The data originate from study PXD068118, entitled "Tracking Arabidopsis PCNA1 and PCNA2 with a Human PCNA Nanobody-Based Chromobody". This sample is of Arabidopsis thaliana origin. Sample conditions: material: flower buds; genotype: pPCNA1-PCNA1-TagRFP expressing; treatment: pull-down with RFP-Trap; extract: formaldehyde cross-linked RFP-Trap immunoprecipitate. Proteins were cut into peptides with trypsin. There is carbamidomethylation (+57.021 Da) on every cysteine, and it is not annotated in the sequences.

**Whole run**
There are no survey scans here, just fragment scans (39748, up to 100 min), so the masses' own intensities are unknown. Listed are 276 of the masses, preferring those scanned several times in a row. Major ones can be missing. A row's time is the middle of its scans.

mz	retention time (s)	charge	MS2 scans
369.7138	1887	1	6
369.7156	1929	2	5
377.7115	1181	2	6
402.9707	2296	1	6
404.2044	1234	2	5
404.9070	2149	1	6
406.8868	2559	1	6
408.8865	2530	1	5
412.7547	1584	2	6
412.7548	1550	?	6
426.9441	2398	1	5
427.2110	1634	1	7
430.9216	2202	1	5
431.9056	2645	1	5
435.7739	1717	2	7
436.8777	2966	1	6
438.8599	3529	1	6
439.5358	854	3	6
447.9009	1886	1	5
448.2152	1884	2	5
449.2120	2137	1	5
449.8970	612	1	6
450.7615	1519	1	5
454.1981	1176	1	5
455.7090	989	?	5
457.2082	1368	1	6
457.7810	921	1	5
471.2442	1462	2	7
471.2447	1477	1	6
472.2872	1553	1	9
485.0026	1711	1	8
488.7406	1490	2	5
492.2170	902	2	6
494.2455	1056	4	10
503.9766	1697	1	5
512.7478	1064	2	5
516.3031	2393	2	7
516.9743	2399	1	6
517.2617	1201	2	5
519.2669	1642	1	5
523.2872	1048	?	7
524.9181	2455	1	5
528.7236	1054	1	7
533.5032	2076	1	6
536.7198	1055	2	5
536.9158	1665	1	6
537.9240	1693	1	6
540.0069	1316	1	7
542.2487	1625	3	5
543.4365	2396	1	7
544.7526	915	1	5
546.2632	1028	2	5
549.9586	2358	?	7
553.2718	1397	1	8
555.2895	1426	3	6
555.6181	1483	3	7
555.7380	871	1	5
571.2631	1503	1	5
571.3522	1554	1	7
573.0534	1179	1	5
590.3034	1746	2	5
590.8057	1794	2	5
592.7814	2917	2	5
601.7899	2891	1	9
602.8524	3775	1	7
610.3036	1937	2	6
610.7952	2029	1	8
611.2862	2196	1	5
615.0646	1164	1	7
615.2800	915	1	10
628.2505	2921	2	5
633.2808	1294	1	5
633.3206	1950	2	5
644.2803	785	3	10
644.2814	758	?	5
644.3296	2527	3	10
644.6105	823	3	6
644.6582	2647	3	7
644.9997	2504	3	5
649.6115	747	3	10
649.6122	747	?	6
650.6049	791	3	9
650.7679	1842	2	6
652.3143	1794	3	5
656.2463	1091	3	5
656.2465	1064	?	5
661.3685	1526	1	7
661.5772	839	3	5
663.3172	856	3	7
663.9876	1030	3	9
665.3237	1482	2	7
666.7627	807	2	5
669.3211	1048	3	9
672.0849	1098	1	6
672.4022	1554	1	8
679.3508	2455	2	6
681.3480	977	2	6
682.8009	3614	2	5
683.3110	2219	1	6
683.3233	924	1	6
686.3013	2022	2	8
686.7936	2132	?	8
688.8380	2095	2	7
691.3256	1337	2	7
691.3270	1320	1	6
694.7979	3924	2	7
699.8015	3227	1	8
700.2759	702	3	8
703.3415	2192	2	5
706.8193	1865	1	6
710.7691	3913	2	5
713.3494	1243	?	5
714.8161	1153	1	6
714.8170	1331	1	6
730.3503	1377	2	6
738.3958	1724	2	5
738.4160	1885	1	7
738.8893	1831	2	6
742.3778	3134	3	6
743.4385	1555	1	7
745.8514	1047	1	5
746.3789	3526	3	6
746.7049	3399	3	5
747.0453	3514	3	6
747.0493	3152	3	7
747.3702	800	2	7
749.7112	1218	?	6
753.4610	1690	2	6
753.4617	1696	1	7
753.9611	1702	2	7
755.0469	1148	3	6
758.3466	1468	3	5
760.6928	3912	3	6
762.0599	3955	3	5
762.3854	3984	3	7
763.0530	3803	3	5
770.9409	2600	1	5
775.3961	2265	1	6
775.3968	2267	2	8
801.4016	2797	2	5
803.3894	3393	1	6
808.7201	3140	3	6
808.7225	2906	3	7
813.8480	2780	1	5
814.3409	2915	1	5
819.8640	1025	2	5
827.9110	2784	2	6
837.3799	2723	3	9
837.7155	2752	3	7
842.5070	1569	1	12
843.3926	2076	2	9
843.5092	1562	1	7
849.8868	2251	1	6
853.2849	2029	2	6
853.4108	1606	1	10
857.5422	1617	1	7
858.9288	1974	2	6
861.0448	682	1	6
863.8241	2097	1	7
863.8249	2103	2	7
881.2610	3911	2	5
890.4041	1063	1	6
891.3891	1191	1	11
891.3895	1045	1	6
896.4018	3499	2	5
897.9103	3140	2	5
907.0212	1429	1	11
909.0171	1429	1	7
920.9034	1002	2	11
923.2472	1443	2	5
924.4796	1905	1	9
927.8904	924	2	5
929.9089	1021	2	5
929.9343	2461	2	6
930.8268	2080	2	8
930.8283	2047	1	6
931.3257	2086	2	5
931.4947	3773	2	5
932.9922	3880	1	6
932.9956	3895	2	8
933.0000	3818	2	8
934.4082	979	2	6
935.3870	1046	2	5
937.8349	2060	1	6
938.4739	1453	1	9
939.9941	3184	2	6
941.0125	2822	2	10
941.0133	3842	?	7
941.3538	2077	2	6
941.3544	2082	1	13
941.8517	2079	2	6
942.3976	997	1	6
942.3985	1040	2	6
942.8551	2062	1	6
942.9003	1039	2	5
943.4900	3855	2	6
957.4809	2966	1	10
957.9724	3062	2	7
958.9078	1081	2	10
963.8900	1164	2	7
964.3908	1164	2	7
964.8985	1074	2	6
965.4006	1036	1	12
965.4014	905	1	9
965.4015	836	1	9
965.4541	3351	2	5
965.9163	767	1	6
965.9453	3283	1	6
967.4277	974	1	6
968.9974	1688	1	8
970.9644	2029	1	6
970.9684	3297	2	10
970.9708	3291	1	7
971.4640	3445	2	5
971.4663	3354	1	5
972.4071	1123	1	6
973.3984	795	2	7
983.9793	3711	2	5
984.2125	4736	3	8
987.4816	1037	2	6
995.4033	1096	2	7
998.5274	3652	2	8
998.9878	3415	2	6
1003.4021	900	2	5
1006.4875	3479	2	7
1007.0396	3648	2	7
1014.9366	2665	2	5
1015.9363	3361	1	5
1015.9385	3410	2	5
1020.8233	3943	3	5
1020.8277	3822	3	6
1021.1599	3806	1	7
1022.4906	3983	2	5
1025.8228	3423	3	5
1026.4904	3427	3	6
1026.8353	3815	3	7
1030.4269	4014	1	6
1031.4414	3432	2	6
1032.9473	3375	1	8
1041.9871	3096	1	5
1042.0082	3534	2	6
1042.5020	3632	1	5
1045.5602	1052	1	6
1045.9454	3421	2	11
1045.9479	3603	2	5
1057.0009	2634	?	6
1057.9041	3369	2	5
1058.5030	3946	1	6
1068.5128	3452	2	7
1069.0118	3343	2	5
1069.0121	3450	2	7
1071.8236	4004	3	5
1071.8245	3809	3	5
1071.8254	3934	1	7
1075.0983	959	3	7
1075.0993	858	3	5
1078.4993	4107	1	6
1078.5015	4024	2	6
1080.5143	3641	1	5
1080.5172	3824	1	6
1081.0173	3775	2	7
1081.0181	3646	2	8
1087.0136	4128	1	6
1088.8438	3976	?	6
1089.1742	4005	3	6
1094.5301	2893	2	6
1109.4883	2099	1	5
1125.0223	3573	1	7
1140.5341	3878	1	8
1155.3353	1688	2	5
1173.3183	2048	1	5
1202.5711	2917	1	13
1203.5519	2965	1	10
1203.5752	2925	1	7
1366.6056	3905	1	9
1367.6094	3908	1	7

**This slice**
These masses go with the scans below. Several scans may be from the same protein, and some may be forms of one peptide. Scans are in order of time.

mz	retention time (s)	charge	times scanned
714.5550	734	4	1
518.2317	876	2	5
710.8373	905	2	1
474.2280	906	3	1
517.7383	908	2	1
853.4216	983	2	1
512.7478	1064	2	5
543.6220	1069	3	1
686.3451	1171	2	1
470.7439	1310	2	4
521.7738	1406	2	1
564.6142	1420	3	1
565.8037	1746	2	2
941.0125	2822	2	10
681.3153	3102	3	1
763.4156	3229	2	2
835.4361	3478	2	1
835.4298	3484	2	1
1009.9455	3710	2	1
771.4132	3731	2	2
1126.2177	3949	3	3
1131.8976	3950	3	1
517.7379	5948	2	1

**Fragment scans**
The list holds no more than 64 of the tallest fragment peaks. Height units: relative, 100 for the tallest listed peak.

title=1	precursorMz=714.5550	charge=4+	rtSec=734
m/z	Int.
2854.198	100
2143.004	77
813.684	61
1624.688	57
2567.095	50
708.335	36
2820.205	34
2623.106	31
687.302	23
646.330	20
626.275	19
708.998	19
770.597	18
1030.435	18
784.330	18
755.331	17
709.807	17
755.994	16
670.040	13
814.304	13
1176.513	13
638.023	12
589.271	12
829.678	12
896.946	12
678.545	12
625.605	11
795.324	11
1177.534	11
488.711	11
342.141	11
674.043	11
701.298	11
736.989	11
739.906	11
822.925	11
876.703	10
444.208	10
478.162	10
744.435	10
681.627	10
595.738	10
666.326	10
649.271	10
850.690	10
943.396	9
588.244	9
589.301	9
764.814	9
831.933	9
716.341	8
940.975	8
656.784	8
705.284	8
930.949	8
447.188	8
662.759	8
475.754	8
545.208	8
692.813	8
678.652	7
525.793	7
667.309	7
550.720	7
Peak annotations: 2854.198 = parent | 2623.106 = y28 | 687.302 = y22 3+ | 1030.435 = y22 2+ | 784.330 = y25 3+ | 755.331 = y24 3+ | 709.807 = parent-H2O 4+ | 589.271 = y12 2+ | 625.605 = y20 3+ | 795.324 = b9 | 1177.534 = y12 | 550.720 = b12-NH3 2+
ID: SGSGQSSGFGQHGSGSGQSSGFGQHESGSGK picked at isotope +1 (low, 45%); alternatively SGSGQSSGFGQ[Deamidated]HGSGSGQSSGFGQHESGSGK (very low, 10%); alternatively another sequence or form (low, 45%)
From: Filaggrin-2 (FLG2, Q5D862, Homo sapiens), a common contaminant, if the peptide is right

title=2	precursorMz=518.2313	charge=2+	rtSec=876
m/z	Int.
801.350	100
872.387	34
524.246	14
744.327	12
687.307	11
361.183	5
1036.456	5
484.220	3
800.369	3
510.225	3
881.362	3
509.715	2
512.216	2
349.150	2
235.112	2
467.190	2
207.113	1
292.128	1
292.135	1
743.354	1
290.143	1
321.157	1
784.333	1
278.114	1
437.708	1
Peak annotations: 801.350 = y7 | 872.387 = y8 | 744.327 = y6 | 510.225 = y4 | 509.715 = parent-NH3 2+ | 235.112 = b2 | 207.113 = a2 | 292.128 = b3 | 784.333 = y7-NH3
ID: YAGPHSQ[Deamidated]M[Oxidation]K (fairly high, 85%); alternatively another sequence or form (very low, 15%)
From: Chromo domain-containing protein LHP1 (LHP1, Q946J8)

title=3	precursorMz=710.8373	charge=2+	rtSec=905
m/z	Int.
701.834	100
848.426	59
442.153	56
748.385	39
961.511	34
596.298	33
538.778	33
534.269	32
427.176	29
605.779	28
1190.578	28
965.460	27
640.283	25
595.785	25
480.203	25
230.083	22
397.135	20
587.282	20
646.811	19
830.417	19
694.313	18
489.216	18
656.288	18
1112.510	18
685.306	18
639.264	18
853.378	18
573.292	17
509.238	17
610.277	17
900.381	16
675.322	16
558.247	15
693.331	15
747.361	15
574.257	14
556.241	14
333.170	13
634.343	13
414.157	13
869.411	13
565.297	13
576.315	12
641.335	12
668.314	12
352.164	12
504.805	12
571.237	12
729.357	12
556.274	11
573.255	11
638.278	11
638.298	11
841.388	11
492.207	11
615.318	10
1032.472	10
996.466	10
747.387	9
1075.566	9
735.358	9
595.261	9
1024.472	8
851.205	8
Peak annotations: 701.834 = parent-H2O 2+ | 848.426 = y7 | 442.153 = b4-H2O | 961.511 = y8 | 534.269 = y4 | 1190.578 = y10 | 595.785 = y10 2+ | 587.282 = y10-NH3 2+ | 830.417 = y7-H2O | 656.288 = b6-H2O | 869.411 = b8-H2O | 729.357 = y6-H2O | 573.255 = b5 | 615.318 = y5-H2O | 747.387 = y6 | 1075.566 = y9 | 1024.472 = b9
ID: ETN[Deamidated]NLTNVHSYK (fairly high, 85%); alternatively ETNN[Deamidated]LTNVHSYK (very low, 15%)
From: Large ribosomal subunit protein eL28z (RPL28A, O82204)

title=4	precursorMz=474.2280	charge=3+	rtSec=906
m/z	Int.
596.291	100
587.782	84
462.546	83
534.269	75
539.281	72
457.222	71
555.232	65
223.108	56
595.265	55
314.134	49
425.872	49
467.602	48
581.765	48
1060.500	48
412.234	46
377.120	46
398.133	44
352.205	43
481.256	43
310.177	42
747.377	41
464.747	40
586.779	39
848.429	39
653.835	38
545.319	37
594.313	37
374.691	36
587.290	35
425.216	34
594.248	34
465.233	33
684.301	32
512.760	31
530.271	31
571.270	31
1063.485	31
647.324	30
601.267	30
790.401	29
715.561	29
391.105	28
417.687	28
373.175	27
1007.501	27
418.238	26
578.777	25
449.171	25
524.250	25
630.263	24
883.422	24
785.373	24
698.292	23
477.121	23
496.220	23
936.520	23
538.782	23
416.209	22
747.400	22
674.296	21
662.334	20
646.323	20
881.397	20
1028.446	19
Same neutral mass as scan 3, at another charge and at about the same time. A modification may sit on another residue here, which would move the fragments between the two sites. Recurring here: that scan's y4, y6 and y7.
Peak annotations: 534.269 = y4 | 555.232 = b5-H2O | 481.256 = y8 2+ | 310.177 = y2 | 747.377 = y6 | 586.779 = y10-H2O 2+ | 848.429 = y7 | 587.290 = y10-NH3 2+ | 538.782 = y9 2+ | 416.209 = y7-NH3 2+ | 674.296 = b6 | 646.323 = y11 2+
ID: ETNN[Deamidated]LTNVHSYK (medium, 70%); alternatively ETN[Deamidated]NLTNVHSYK (very low, 30%)
From: Large ribosomal subunit protein eL28z (RPL28A, O82204)

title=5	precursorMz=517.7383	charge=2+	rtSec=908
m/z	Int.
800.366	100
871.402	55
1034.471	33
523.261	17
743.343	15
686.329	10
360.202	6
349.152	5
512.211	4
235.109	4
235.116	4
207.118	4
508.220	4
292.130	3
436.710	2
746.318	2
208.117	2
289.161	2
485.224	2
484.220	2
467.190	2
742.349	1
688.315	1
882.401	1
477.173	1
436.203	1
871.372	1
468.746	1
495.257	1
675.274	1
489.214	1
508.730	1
Relative to scan 2, this peptide measures about 0.99 Da lighter. Shared peaks include that scan's b2 and b3. Shifted by that mass: scan 2's y6 to 743.343, y7 to 800.366, y8 to 871.402.
Peak annotations: 800.366 = y7 | 871.402 = y8 | 1034.471 = parent | 743.343 = y6 | 235.109 = b2 | 235.116 = int(PH) | 508.220 = b5-H2O | 292.130 = b3 | 436.203 = y8 2+ | 508.730 = parent-H2O 2+
ID: YAGPHSQM[Oxidation]K (medium, 80%); alternatively another sequence or form (very low, 20%)
From: Chromo domain-containing protein LHP1 (LHP1, Q946J8), if the peptide is right

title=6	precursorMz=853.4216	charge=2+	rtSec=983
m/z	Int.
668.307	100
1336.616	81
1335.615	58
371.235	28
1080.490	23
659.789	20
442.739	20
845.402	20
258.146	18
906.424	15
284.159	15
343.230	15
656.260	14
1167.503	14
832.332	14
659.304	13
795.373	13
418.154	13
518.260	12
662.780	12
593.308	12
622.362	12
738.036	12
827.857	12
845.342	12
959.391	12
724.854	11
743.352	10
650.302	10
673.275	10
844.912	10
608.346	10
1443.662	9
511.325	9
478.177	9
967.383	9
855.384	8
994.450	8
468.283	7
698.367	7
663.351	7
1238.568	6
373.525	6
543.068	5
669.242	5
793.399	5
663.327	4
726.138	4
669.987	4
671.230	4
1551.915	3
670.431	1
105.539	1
Peak annotations: 668.307 = y13 2+ | 1336.616 = y13 isotope | 1335.615 = y13 | 371.235 = b4 | 1080.490 = y10 | 659.789 = y13-NH3 2+ | 258.146 = b3 | 906.424 = y8 | 1167.503 = y11 | 659.304 = y13-H2O 2+ | 795.373 = y16-NH3 2+ | 724.854 = y14 2+ | 844.912 = parent-NH3 2+ | 608.346 = b7-H2O | 468.283 = b5 | 663.351 = y6 | 1238.568 = y12
ID: VSALPASSSNEATNTTR (fairly high, 90%)
From: Transcription factor bHLH140 (BHLH140, Q9M041)

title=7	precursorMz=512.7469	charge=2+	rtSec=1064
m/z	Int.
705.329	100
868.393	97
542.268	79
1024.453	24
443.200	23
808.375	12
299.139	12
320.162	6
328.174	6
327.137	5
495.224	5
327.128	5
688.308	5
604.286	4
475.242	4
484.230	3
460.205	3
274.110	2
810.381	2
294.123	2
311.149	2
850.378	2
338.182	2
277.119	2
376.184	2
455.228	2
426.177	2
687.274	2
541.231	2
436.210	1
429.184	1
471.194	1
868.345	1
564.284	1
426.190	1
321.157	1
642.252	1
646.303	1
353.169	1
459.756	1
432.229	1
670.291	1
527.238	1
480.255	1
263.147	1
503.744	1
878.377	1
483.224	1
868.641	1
Peak annotations: no ion series assigned
ID: unassigned

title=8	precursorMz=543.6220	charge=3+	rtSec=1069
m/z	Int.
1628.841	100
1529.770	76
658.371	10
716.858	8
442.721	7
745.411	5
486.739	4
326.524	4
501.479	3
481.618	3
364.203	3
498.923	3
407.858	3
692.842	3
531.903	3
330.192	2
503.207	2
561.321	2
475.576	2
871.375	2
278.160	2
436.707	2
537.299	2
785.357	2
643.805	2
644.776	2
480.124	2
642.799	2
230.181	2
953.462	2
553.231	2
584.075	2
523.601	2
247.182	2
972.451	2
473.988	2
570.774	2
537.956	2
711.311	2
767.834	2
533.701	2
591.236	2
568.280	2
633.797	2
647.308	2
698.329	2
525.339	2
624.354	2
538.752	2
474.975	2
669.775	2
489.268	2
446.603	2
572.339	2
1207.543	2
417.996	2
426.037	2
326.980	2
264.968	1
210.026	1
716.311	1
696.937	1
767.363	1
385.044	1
Peak annotations: 1628.841 = parent | 1529.770 = y14 | 658.371 = y6 | 716.858 = y13 2+ | 442.721 = b8 2+ | 745.411 = y7 | 364.203 = y7-H2O 2+ | 561.321 = y5 | 953.462 = b9-H2O | 525.339 = b5
ID: VPVKTEDDSPTVDVK (fairly high, 90%)
From: folate gamma-glutamyl hydrolase (AT9943_LOCUS5850, A0A7G2E3Y8)

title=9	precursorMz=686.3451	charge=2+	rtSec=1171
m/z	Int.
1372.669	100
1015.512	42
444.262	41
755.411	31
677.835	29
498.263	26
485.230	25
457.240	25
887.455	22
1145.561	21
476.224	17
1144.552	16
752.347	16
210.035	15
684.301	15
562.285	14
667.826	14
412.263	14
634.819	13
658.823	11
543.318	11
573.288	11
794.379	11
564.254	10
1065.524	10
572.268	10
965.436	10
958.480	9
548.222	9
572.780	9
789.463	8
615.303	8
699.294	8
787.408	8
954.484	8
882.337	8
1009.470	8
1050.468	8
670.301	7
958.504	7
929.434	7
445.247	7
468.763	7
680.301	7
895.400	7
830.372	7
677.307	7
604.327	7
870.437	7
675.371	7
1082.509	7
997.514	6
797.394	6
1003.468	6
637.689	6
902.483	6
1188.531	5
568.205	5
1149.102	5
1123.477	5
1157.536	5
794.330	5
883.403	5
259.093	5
Peak annotations: 1015.512 = y10 | 444.262 = y4 | 677.835 = parent-NH3 2+ | 485.230 = b5 | 457.240 = a5 | 887.455 = y8 | 1145.561 = y11 isotope | 1144.552 = y11 | 543.318 = y5 | 572.780 = y11 2+ | 958.504 = y9 | 870.437 = y8-NH3 | 1082.509 = b11-H2O | 997.514 = y10-H2O
ID: NIEGATENVTAPR (high, 99%)
From: folate gamma-glutamyl hydrolase (AT9943_LOCUS5850, A0A7G2E3Y8)

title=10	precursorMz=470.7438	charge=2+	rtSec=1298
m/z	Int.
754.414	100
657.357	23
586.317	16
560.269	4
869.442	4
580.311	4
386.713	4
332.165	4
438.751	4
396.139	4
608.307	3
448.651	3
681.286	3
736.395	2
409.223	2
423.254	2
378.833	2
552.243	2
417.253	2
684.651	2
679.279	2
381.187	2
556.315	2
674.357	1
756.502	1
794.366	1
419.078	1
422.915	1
Peak annotations: 869.442 = y7 | 332.165 = b3 | 681.286 = b6 | 423.254 = y3 | 794.366 = b7
ID: AM[Oxidation]IDAYLK (very low, 35%); alternatively Q[Deamidated]GDIHELK (very low, 30%); alternatively another sequence or form (very low, 35%)

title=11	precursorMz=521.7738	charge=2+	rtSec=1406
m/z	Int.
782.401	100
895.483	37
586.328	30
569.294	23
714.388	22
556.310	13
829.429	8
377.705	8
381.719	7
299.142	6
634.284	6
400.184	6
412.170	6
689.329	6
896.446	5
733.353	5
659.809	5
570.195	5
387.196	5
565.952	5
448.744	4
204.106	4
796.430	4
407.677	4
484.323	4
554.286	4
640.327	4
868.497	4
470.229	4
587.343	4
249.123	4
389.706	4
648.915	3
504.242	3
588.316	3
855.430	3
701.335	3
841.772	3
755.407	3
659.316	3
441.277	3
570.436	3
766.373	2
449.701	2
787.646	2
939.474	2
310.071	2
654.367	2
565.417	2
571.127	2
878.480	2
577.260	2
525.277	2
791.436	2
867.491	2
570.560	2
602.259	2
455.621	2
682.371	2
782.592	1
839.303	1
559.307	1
Peak annotations: no ion series assigned
ID: none found

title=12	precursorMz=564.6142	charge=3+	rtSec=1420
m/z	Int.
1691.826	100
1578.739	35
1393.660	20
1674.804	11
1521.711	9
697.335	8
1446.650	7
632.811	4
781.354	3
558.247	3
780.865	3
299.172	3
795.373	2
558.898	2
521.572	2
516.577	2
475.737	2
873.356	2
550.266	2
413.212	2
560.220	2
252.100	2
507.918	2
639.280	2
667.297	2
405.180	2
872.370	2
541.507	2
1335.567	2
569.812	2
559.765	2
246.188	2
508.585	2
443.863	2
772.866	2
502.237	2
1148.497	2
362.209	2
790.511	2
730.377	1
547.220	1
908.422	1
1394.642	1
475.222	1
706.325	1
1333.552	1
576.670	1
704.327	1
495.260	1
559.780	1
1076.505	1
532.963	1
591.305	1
Peak annotations: no ion series assigned
ID: none found

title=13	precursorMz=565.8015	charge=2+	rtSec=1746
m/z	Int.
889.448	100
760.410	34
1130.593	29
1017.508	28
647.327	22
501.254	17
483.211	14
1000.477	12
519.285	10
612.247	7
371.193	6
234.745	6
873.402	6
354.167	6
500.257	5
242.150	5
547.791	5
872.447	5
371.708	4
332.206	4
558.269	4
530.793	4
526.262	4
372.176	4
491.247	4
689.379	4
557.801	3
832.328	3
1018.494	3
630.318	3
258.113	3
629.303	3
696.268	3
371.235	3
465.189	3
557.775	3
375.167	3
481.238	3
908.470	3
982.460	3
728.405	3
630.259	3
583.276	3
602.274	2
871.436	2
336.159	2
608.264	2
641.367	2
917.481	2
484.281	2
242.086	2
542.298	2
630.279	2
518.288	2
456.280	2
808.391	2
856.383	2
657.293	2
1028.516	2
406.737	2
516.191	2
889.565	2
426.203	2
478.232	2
Peak annotations: 889.448 = y7 | 760.410 = y6 | 1130.593 = parent | 1017.508 = y8 | 647.327 = y5 | 501.254 = y4-NH3 | 1000.477 = y8-NH3 | 371.193 = b3 | 354.167 = b3-NH3 | 500.257 = y8-H2O 2+ | 242.150 = b2 | 371.708 = y6-H2O 2+ | 372.176 = int(ELE) | 371.235 = y3-H2O | 871.436 = y7-H2O | 484.281 = b4 | 518.288 = y4 | 456.280 = a4
ID: IQELEEELK (low, 50%); alternatively IQEIEEELK (low, 50%)
From: MATH domain and coiled-coil domain-containing protein At3g58210 (At3g58210, Q9M2J5) (or a close relative)

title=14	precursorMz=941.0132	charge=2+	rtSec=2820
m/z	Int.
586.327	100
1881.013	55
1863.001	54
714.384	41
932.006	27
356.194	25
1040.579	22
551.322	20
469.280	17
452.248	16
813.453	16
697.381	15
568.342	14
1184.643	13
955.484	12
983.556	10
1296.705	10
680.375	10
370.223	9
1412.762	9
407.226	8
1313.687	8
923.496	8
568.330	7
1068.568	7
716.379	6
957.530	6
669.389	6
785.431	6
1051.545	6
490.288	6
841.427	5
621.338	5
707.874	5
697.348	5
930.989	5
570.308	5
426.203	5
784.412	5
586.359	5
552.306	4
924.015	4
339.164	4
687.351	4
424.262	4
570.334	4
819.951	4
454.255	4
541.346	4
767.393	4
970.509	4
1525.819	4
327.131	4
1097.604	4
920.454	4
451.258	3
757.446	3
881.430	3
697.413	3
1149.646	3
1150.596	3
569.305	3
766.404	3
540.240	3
Peak annotations: no ion series assigned
ID: unidentified

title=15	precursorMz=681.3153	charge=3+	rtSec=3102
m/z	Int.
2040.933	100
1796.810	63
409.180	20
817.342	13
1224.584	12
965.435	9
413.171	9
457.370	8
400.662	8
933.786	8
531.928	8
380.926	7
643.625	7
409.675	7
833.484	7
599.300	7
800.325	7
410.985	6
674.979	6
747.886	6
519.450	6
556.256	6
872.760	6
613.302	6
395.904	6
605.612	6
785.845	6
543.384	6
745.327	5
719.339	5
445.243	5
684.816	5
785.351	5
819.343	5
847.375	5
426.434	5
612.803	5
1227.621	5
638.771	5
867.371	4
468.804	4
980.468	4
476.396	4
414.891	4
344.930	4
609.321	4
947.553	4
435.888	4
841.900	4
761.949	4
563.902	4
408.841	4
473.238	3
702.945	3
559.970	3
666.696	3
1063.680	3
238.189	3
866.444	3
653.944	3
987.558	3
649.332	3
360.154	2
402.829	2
Peak annotations: 409.180 = y6 2+ | 1224.584 = b10 | 400.662 = y6-NH3 2+ | 800.325 = y6-NH3 | 674.979 = parent-H2O 3+ | 556.256 = y4 | 613.302 = b10 2+ isotope | 785.351 = y12 2+ | 612.803 = b10 2+ | 980.468 = b8 | 609.321 = b5
ID: IIMNHDQQLMFNEDHR picked at isotope +1 (very low, 30%); alternatively another sequence or form (medium, 70%)
From: At2g41780 (At2g41780, O22942), if the peptide is right

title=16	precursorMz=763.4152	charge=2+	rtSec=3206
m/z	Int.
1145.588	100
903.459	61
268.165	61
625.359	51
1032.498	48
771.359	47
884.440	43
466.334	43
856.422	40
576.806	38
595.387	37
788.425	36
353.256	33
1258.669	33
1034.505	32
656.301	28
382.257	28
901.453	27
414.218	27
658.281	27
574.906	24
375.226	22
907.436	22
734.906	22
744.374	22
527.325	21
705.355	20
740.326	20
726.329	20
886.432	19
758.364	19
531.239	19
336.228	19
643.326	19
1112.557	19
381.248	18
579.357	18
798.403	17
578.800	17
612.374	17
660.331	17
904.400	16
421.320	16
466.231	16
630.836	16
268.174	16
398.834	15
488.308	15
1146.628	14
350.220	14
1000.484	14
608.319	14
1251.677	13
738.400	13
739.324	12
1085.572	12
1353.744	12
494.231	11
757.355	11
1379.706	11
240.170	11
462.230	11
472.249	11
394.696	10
Peak annotations: 1145.588 = y9 | 903.459 = y7 | 268.165 = b3 | 625.359 = y5 | 1032.498 = y8 | 788.425 = y6 | 353.256 = a4 | 1258.669 = y10 | 901.453 = b8 | 375.226 = y3 | 734.906 = y12 2+ | 886.432 = y7-NH3 | 381.248 = b4 | 488.308 = y4 | 350.220 = int(HLV) | 738.400 = b7 | 1353.744 = y11-H2O | 1379.706 = b12 | 240.170 = a3
ID: GPILLEDYHLVEK (high, 99%)
From: Catalase-2 (CAT2, P25819)

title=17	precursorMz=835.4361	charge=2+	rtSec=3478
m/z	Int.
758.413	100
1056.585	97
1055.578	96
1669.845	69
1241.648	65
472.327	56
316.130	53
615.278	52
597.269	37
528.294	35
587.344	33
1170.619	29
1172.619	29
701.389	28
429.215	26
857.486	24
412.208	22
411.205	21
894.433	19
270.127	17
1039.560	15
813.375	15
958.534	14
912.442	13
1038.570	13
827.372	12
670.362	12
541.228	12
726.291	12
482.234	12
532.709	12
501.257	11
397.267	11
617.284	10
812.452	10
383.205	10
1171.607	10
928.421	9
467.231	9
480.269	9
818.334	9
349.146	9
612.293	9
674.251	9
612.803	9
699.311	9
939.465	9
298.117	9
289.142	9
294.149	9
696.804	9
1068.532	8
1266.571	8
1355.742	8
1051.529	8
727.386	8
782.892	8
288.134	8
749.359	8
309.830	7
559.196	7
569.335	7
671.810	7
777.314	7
Peak annotations: 758.413 = y7 | 1056.585 = y10 isotope | 1055.578 = y10 | 1669.845 = parent | 1241.648 = y12 | 472.327 = y4 | 316.130 = b2 | 615.278 = b5 | 597.269 = b5-H2O | 528.294 = y10 2+ | 587.344 = y5 | 1170.619 = y11 | 701.389 = y6 | 429.215 = b3 | 857.486 = y8 | 411.205 = b3-H2O | 894.433 = b8-H2O | 813.375 = b7 | 958.534 = y9 | 912.442 = b8 | 1038.570 = y10-NH3 | 482.234 = b4-H2O | 612.803 = y12-NH3 2+ | 298.117 = b2-H2O | 288.134 = a2
ID: EWLADPTVGNN[Deamidated]AIIR (fairly high, 95%)
From: Coatomer subunit epsilon-1 (At1g30630, Q9SA78)

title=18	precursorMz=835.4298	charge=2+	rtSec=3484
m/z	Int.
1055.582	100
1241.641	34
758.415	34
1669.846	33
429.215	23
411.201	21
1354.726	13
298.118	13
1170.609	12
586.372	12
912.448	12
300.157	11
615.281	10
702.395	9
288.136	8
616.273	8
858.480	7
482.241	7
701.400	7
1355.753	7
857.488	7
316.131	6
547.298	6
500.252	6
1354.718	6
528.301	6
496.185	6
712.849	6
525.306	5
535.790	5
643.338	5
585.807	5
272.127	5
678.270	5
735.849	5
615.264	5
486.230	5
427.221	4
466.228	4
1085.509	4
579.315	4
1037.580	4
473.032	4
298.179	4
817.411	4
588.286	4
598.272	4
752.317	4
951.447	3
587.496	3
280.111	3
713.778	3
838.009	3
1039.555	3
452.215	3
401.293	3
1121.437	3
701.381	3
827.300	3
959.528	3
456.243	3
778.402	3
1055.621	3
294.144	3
Same precursor as scan 17 and at about the same time. A modification may sit on another residue here, which would move the fragments between the two sites. The peaks in common include scan 17's b8, y6, y7, y8, y10, y10 2+, y11 and y12.
Peak annotations: 1055.582 = y10 | 1241.641 = y12 | 758.415 = y7 | 429.215 = b3 | 411.201 = b3-H2O | 1354.726 = y13 | 298.118 = b2-H2O | 1170.609 = y11 | 586.372 = y5 | 912.448 = b8 | 300.157 = int(LAD) | 615.281 = b5 | 288.136 = a2 | 482.241 = b4-H2O | 701.400 = y6 | 857.488 = y8 | 316.131 = b2 | 500.252 = b4 | 528.301 = y10 2+ | 585.807 = y11 2+ | 272.127 = int(VGN[Deamidated]) | 1037.580 = y10-H2O | 298.179 = int(PTV) | 951.447 = b9-H2O | 401.293 = y3
ID: EWLADPTVGN[Deamidated]NAIIR (fairly high, 95%)
From: Coatomer subunit epsilon-1 (At1g30630, Q9SA78)

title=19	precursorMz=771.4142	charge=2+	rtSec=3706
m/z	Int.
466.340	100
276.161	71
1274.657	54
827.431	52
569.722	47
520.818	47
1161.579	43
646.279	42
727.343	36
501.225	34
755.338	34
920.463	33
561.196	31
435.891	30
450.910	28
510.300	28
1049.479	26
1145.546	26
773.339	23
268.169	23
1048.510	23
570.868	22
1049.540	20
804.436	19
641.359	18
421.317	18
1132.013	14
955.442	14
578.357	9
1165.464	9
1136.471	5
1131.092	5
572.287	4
Peak annotations: 276.161 = y2 | 1274.657 = y10 | 1161.579 = y9 | 268.169 = b3 | 1048.510 = y8 | 804.436 = y6 | 641.359 = y5 | 572.287 = y9-H2O 2+
ID: GPILLEDYH[Oxidation]LVEK (very low, 30%); alternatively another sequence or form (medium, 70%)
From: Catalase-2 (CAT2, P25819), if the peptide is right

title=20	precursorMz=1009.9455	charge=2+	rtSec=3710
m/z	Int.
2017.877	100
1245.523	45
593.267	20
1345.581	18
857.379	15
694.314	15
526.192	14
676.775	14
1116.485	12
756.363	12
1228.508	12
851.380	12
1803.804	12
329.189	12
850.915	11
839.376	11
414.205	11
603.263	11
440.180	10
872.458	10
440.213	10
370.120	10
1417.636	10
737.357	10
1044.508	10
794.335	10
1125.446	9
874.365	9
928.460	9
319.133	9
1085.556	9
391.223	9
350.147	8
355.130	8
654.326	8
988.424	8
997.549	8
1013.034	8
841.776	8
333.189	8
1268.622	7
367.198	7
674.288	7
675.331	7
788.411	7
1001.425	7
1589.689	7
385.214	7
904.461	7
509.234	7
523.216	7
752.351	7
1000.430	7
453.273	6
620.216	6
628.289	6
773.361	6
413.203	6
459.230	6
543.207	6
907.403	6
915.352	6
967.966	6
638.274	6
Peak annotations: 2017.877 = parent | 1245.523 = y10 | 593.267 = y5 | 857.379 = y7 | 694.314 = y6 | 1116.485 = y9 | 1228.508 = y10-NH3 | 839.376 = y7-H2O | 603.263 = b6 | 794.335 = y14 2+ | 988.424 = y8 | 333.189 = y3 | 674.288 = b7 | 1000.430 = parent-H2O 2+ | 773.361 = b8 | 413.203 = b4-H2O
ID: DTTLN[Deamidated]GAVEQMYTEMASR picked at isotope +1 (fairly high, 90%)
From: Large ribosomal subunit protein eL20y (RPL18AB, P51418) (or a close relative)

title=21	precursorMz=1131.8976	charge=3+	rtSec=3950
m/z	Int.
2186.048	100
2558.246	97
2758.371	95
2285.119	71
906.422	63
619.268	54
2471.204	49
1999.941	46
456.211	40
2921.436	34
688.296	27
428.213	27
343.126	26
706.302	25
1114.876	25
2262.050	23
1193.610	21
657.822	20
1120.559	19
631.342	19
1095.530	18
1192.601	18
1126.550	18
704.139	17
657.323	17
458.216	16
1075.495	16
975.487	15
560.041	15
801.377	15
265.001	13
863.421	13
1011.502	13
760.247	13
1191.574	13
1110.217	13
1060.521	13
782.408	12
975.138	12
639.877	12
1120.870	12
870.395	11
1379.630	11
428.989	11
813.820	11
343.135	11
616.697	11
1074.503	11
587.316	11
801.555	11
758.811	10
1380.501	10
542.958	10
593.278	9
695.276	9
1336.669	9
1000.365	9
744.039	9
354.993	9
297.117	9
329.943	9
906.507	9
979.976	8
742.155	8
Peak annotations: 2186.048 = y21 | 2558.246 = y25 | 2758.371 = y27 | 2285.119 = y22 | 619.268 = b6-NH3 | 2471.204 = y24 | 1999.941 = y19 | 456.211 = b5-NH3 | 2921.436 = y28 | 343.126 = b4-NH3 | 706.302 = b7-NH3 | 657.822 = y12 2+ isotope | 631.342 = y6 | 1192.601 = y23 2+ | 657.323 = y12 2+ | 1191.574 = b12-NH3
ID: QSSGLYSLSSVVSVTSSSQPVTCNVAHPATNTK (fairly high, 90%)

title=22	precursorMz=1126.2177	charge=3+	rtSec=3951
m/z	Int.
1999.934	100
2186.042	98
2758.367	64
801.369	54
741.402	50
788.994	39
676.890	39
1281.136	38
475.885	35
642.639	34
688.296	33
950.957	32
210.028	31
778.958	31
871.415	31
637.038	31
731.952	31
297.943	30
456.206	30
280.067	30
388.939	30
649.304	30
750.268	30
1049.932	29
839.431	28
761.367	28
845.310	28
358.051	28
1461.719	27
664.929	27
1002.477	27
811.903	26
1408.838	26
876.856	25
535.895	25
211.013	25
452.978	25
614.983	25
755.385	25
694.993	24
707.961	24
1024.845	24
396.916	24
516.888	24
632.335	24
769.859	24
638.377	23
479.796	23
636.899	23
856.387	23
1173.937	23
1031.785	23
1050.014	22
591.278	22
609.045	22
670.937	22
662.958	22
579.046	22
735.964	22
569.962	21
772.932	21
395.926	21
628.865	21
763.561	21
Peak annotations: 1999.934 = y19 | 2186.042 = y21 | 2758.367 = y27 | 801.369 = b8-H2O | 688.296 = b7-H2O | 456.206 = b5 | 839.431 = y8 | 1461.719 = b15-NH3 | 755.385 = y14 2+ | 1050.014 = y20 2+
ID: Q[Ammonia-loss]SSGLYSLSSVVSVTSSSQPVTCNVAHPATNTK (very low, 35%); alternatively another sequence or form (medium, 65%)

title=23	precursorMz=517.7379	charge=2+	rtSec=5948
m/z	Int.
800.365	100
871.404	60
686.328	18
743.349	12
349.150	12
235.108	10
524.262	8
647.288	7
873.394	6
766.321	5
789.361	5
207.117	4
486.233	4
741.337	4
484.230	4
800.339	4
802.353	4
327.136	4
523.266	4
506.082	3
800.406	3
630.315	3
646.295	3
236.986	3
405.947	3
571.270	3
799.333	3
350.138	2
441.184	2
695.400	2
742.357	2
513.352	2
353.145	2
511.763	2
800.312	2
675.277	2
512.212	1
Compared with scan 2, this peptide measures about 0.99 Da lighter. The peaks in common include scan 2's b2. Moved by the same mass: scan 2's y6 to 743.349, y7 to 800.365, y8 to 871.404.
Peak annotations: 800.365 = y7 | 871.404 = y8 | 743.349 = y6 | 235.108 = b2 | 741.337 = b7 | 646.295 = y5
ID: YAGPHSQM[Oxidation]K (high, 98%)
From: Chromo domain-containing protein LHP1 (LHP1, Q946J8)

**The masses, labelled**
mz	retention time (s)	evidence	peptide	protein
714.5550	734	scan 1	SGSGQSSGFGQHGSGSGQSSGFGQHESGSGK picked at isotope +1 (only a guess)	FLG2 of Homo sapiens, a contaminant, if the peptide is right
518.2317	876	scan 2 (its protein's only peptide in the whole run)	YAGPHSQ[Deamidated]M[Oxidation]K	LHP1 (rests on one peptide)
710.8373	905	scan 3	ETN[Deamidated]NLTNVHSYK (site uncertain)	RPL28A
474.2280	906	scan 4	ETNN[Deamidated]LTNVHSYK (site uncertain)	RPL28A
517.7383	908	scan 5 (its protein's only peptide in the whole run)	YAGPHSQM[Oxidation]K (uncertain)	LHP1, if the peptide is right (rests on one peptide)
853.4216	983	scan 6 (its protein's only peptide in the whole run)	VSALPASSSNEATNTTR	BHLH140 (rests on one peptide)
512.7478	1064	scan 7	not assigned	-
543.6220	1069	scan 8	VPVKTEDDSPTVDVK	folate gamma-glutamyl hydrolase (A0A7G2E3Y8)
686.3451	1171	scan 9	NIEGATENVTAPR	folate gamma-glutamyl hydrolase (A0A7G2E3Y8)
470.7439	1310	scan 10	AM[Oxidation]IDAYLK (only a guess)	-
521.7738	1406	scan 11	not assigned	-
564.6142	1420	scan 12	not assigned	-
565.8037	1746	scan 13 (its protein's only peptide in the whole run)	IQELEEELK (I or L uncertain)	At3g58210 (or a close relative) (rests on one peptide)
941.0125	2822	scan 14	not assigned	-
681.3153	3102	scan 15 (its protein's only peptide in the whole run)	IIMNHDQQLMFNEDHR picked at isotope +1 (only a guess)	At2g41780 (O22942), if the peptide is right (rests on one peptide)
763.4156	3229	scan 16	GPILLEDYHLVEK	CAT2
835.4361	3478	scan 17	EWLADPTVGNN[Deamidated]AIIR	At1g30630
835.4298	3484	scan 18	EWLADPTVGN[Deamidated]NAIIR	At1g30630
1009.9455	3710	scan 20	DTTLN[Deamidated]GAVEQMYTEMASR picked at isotope +1	RPL18AB (or a close relative)
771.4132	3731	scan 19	GPILLEDYH[Oxidation]LVEK (only a guess)	CAT2, if the peptide is right
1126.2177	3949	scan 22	Q[Ammonia-loss]SSGLYSLSSVVSVTSSSQPVTCNVAHPATNTK (only a guess)	-
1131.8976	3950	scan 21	QSSGLYSLSSVVSVTSSSQPVTCNVAHPATNTK	-
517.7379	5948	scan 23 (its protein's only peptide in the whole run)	YAGPHSQM[Oxidation]K	LHP1 (rests on one peptide)

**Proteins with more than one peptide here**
- Scans 8 and 9: 2 peptides of folate gamma-glutamyl hydrolase (AT9943_LOCUS5850, A0A7G2E3Y8). These scans cover residues 149-161 and 254-268 of its 859 residues.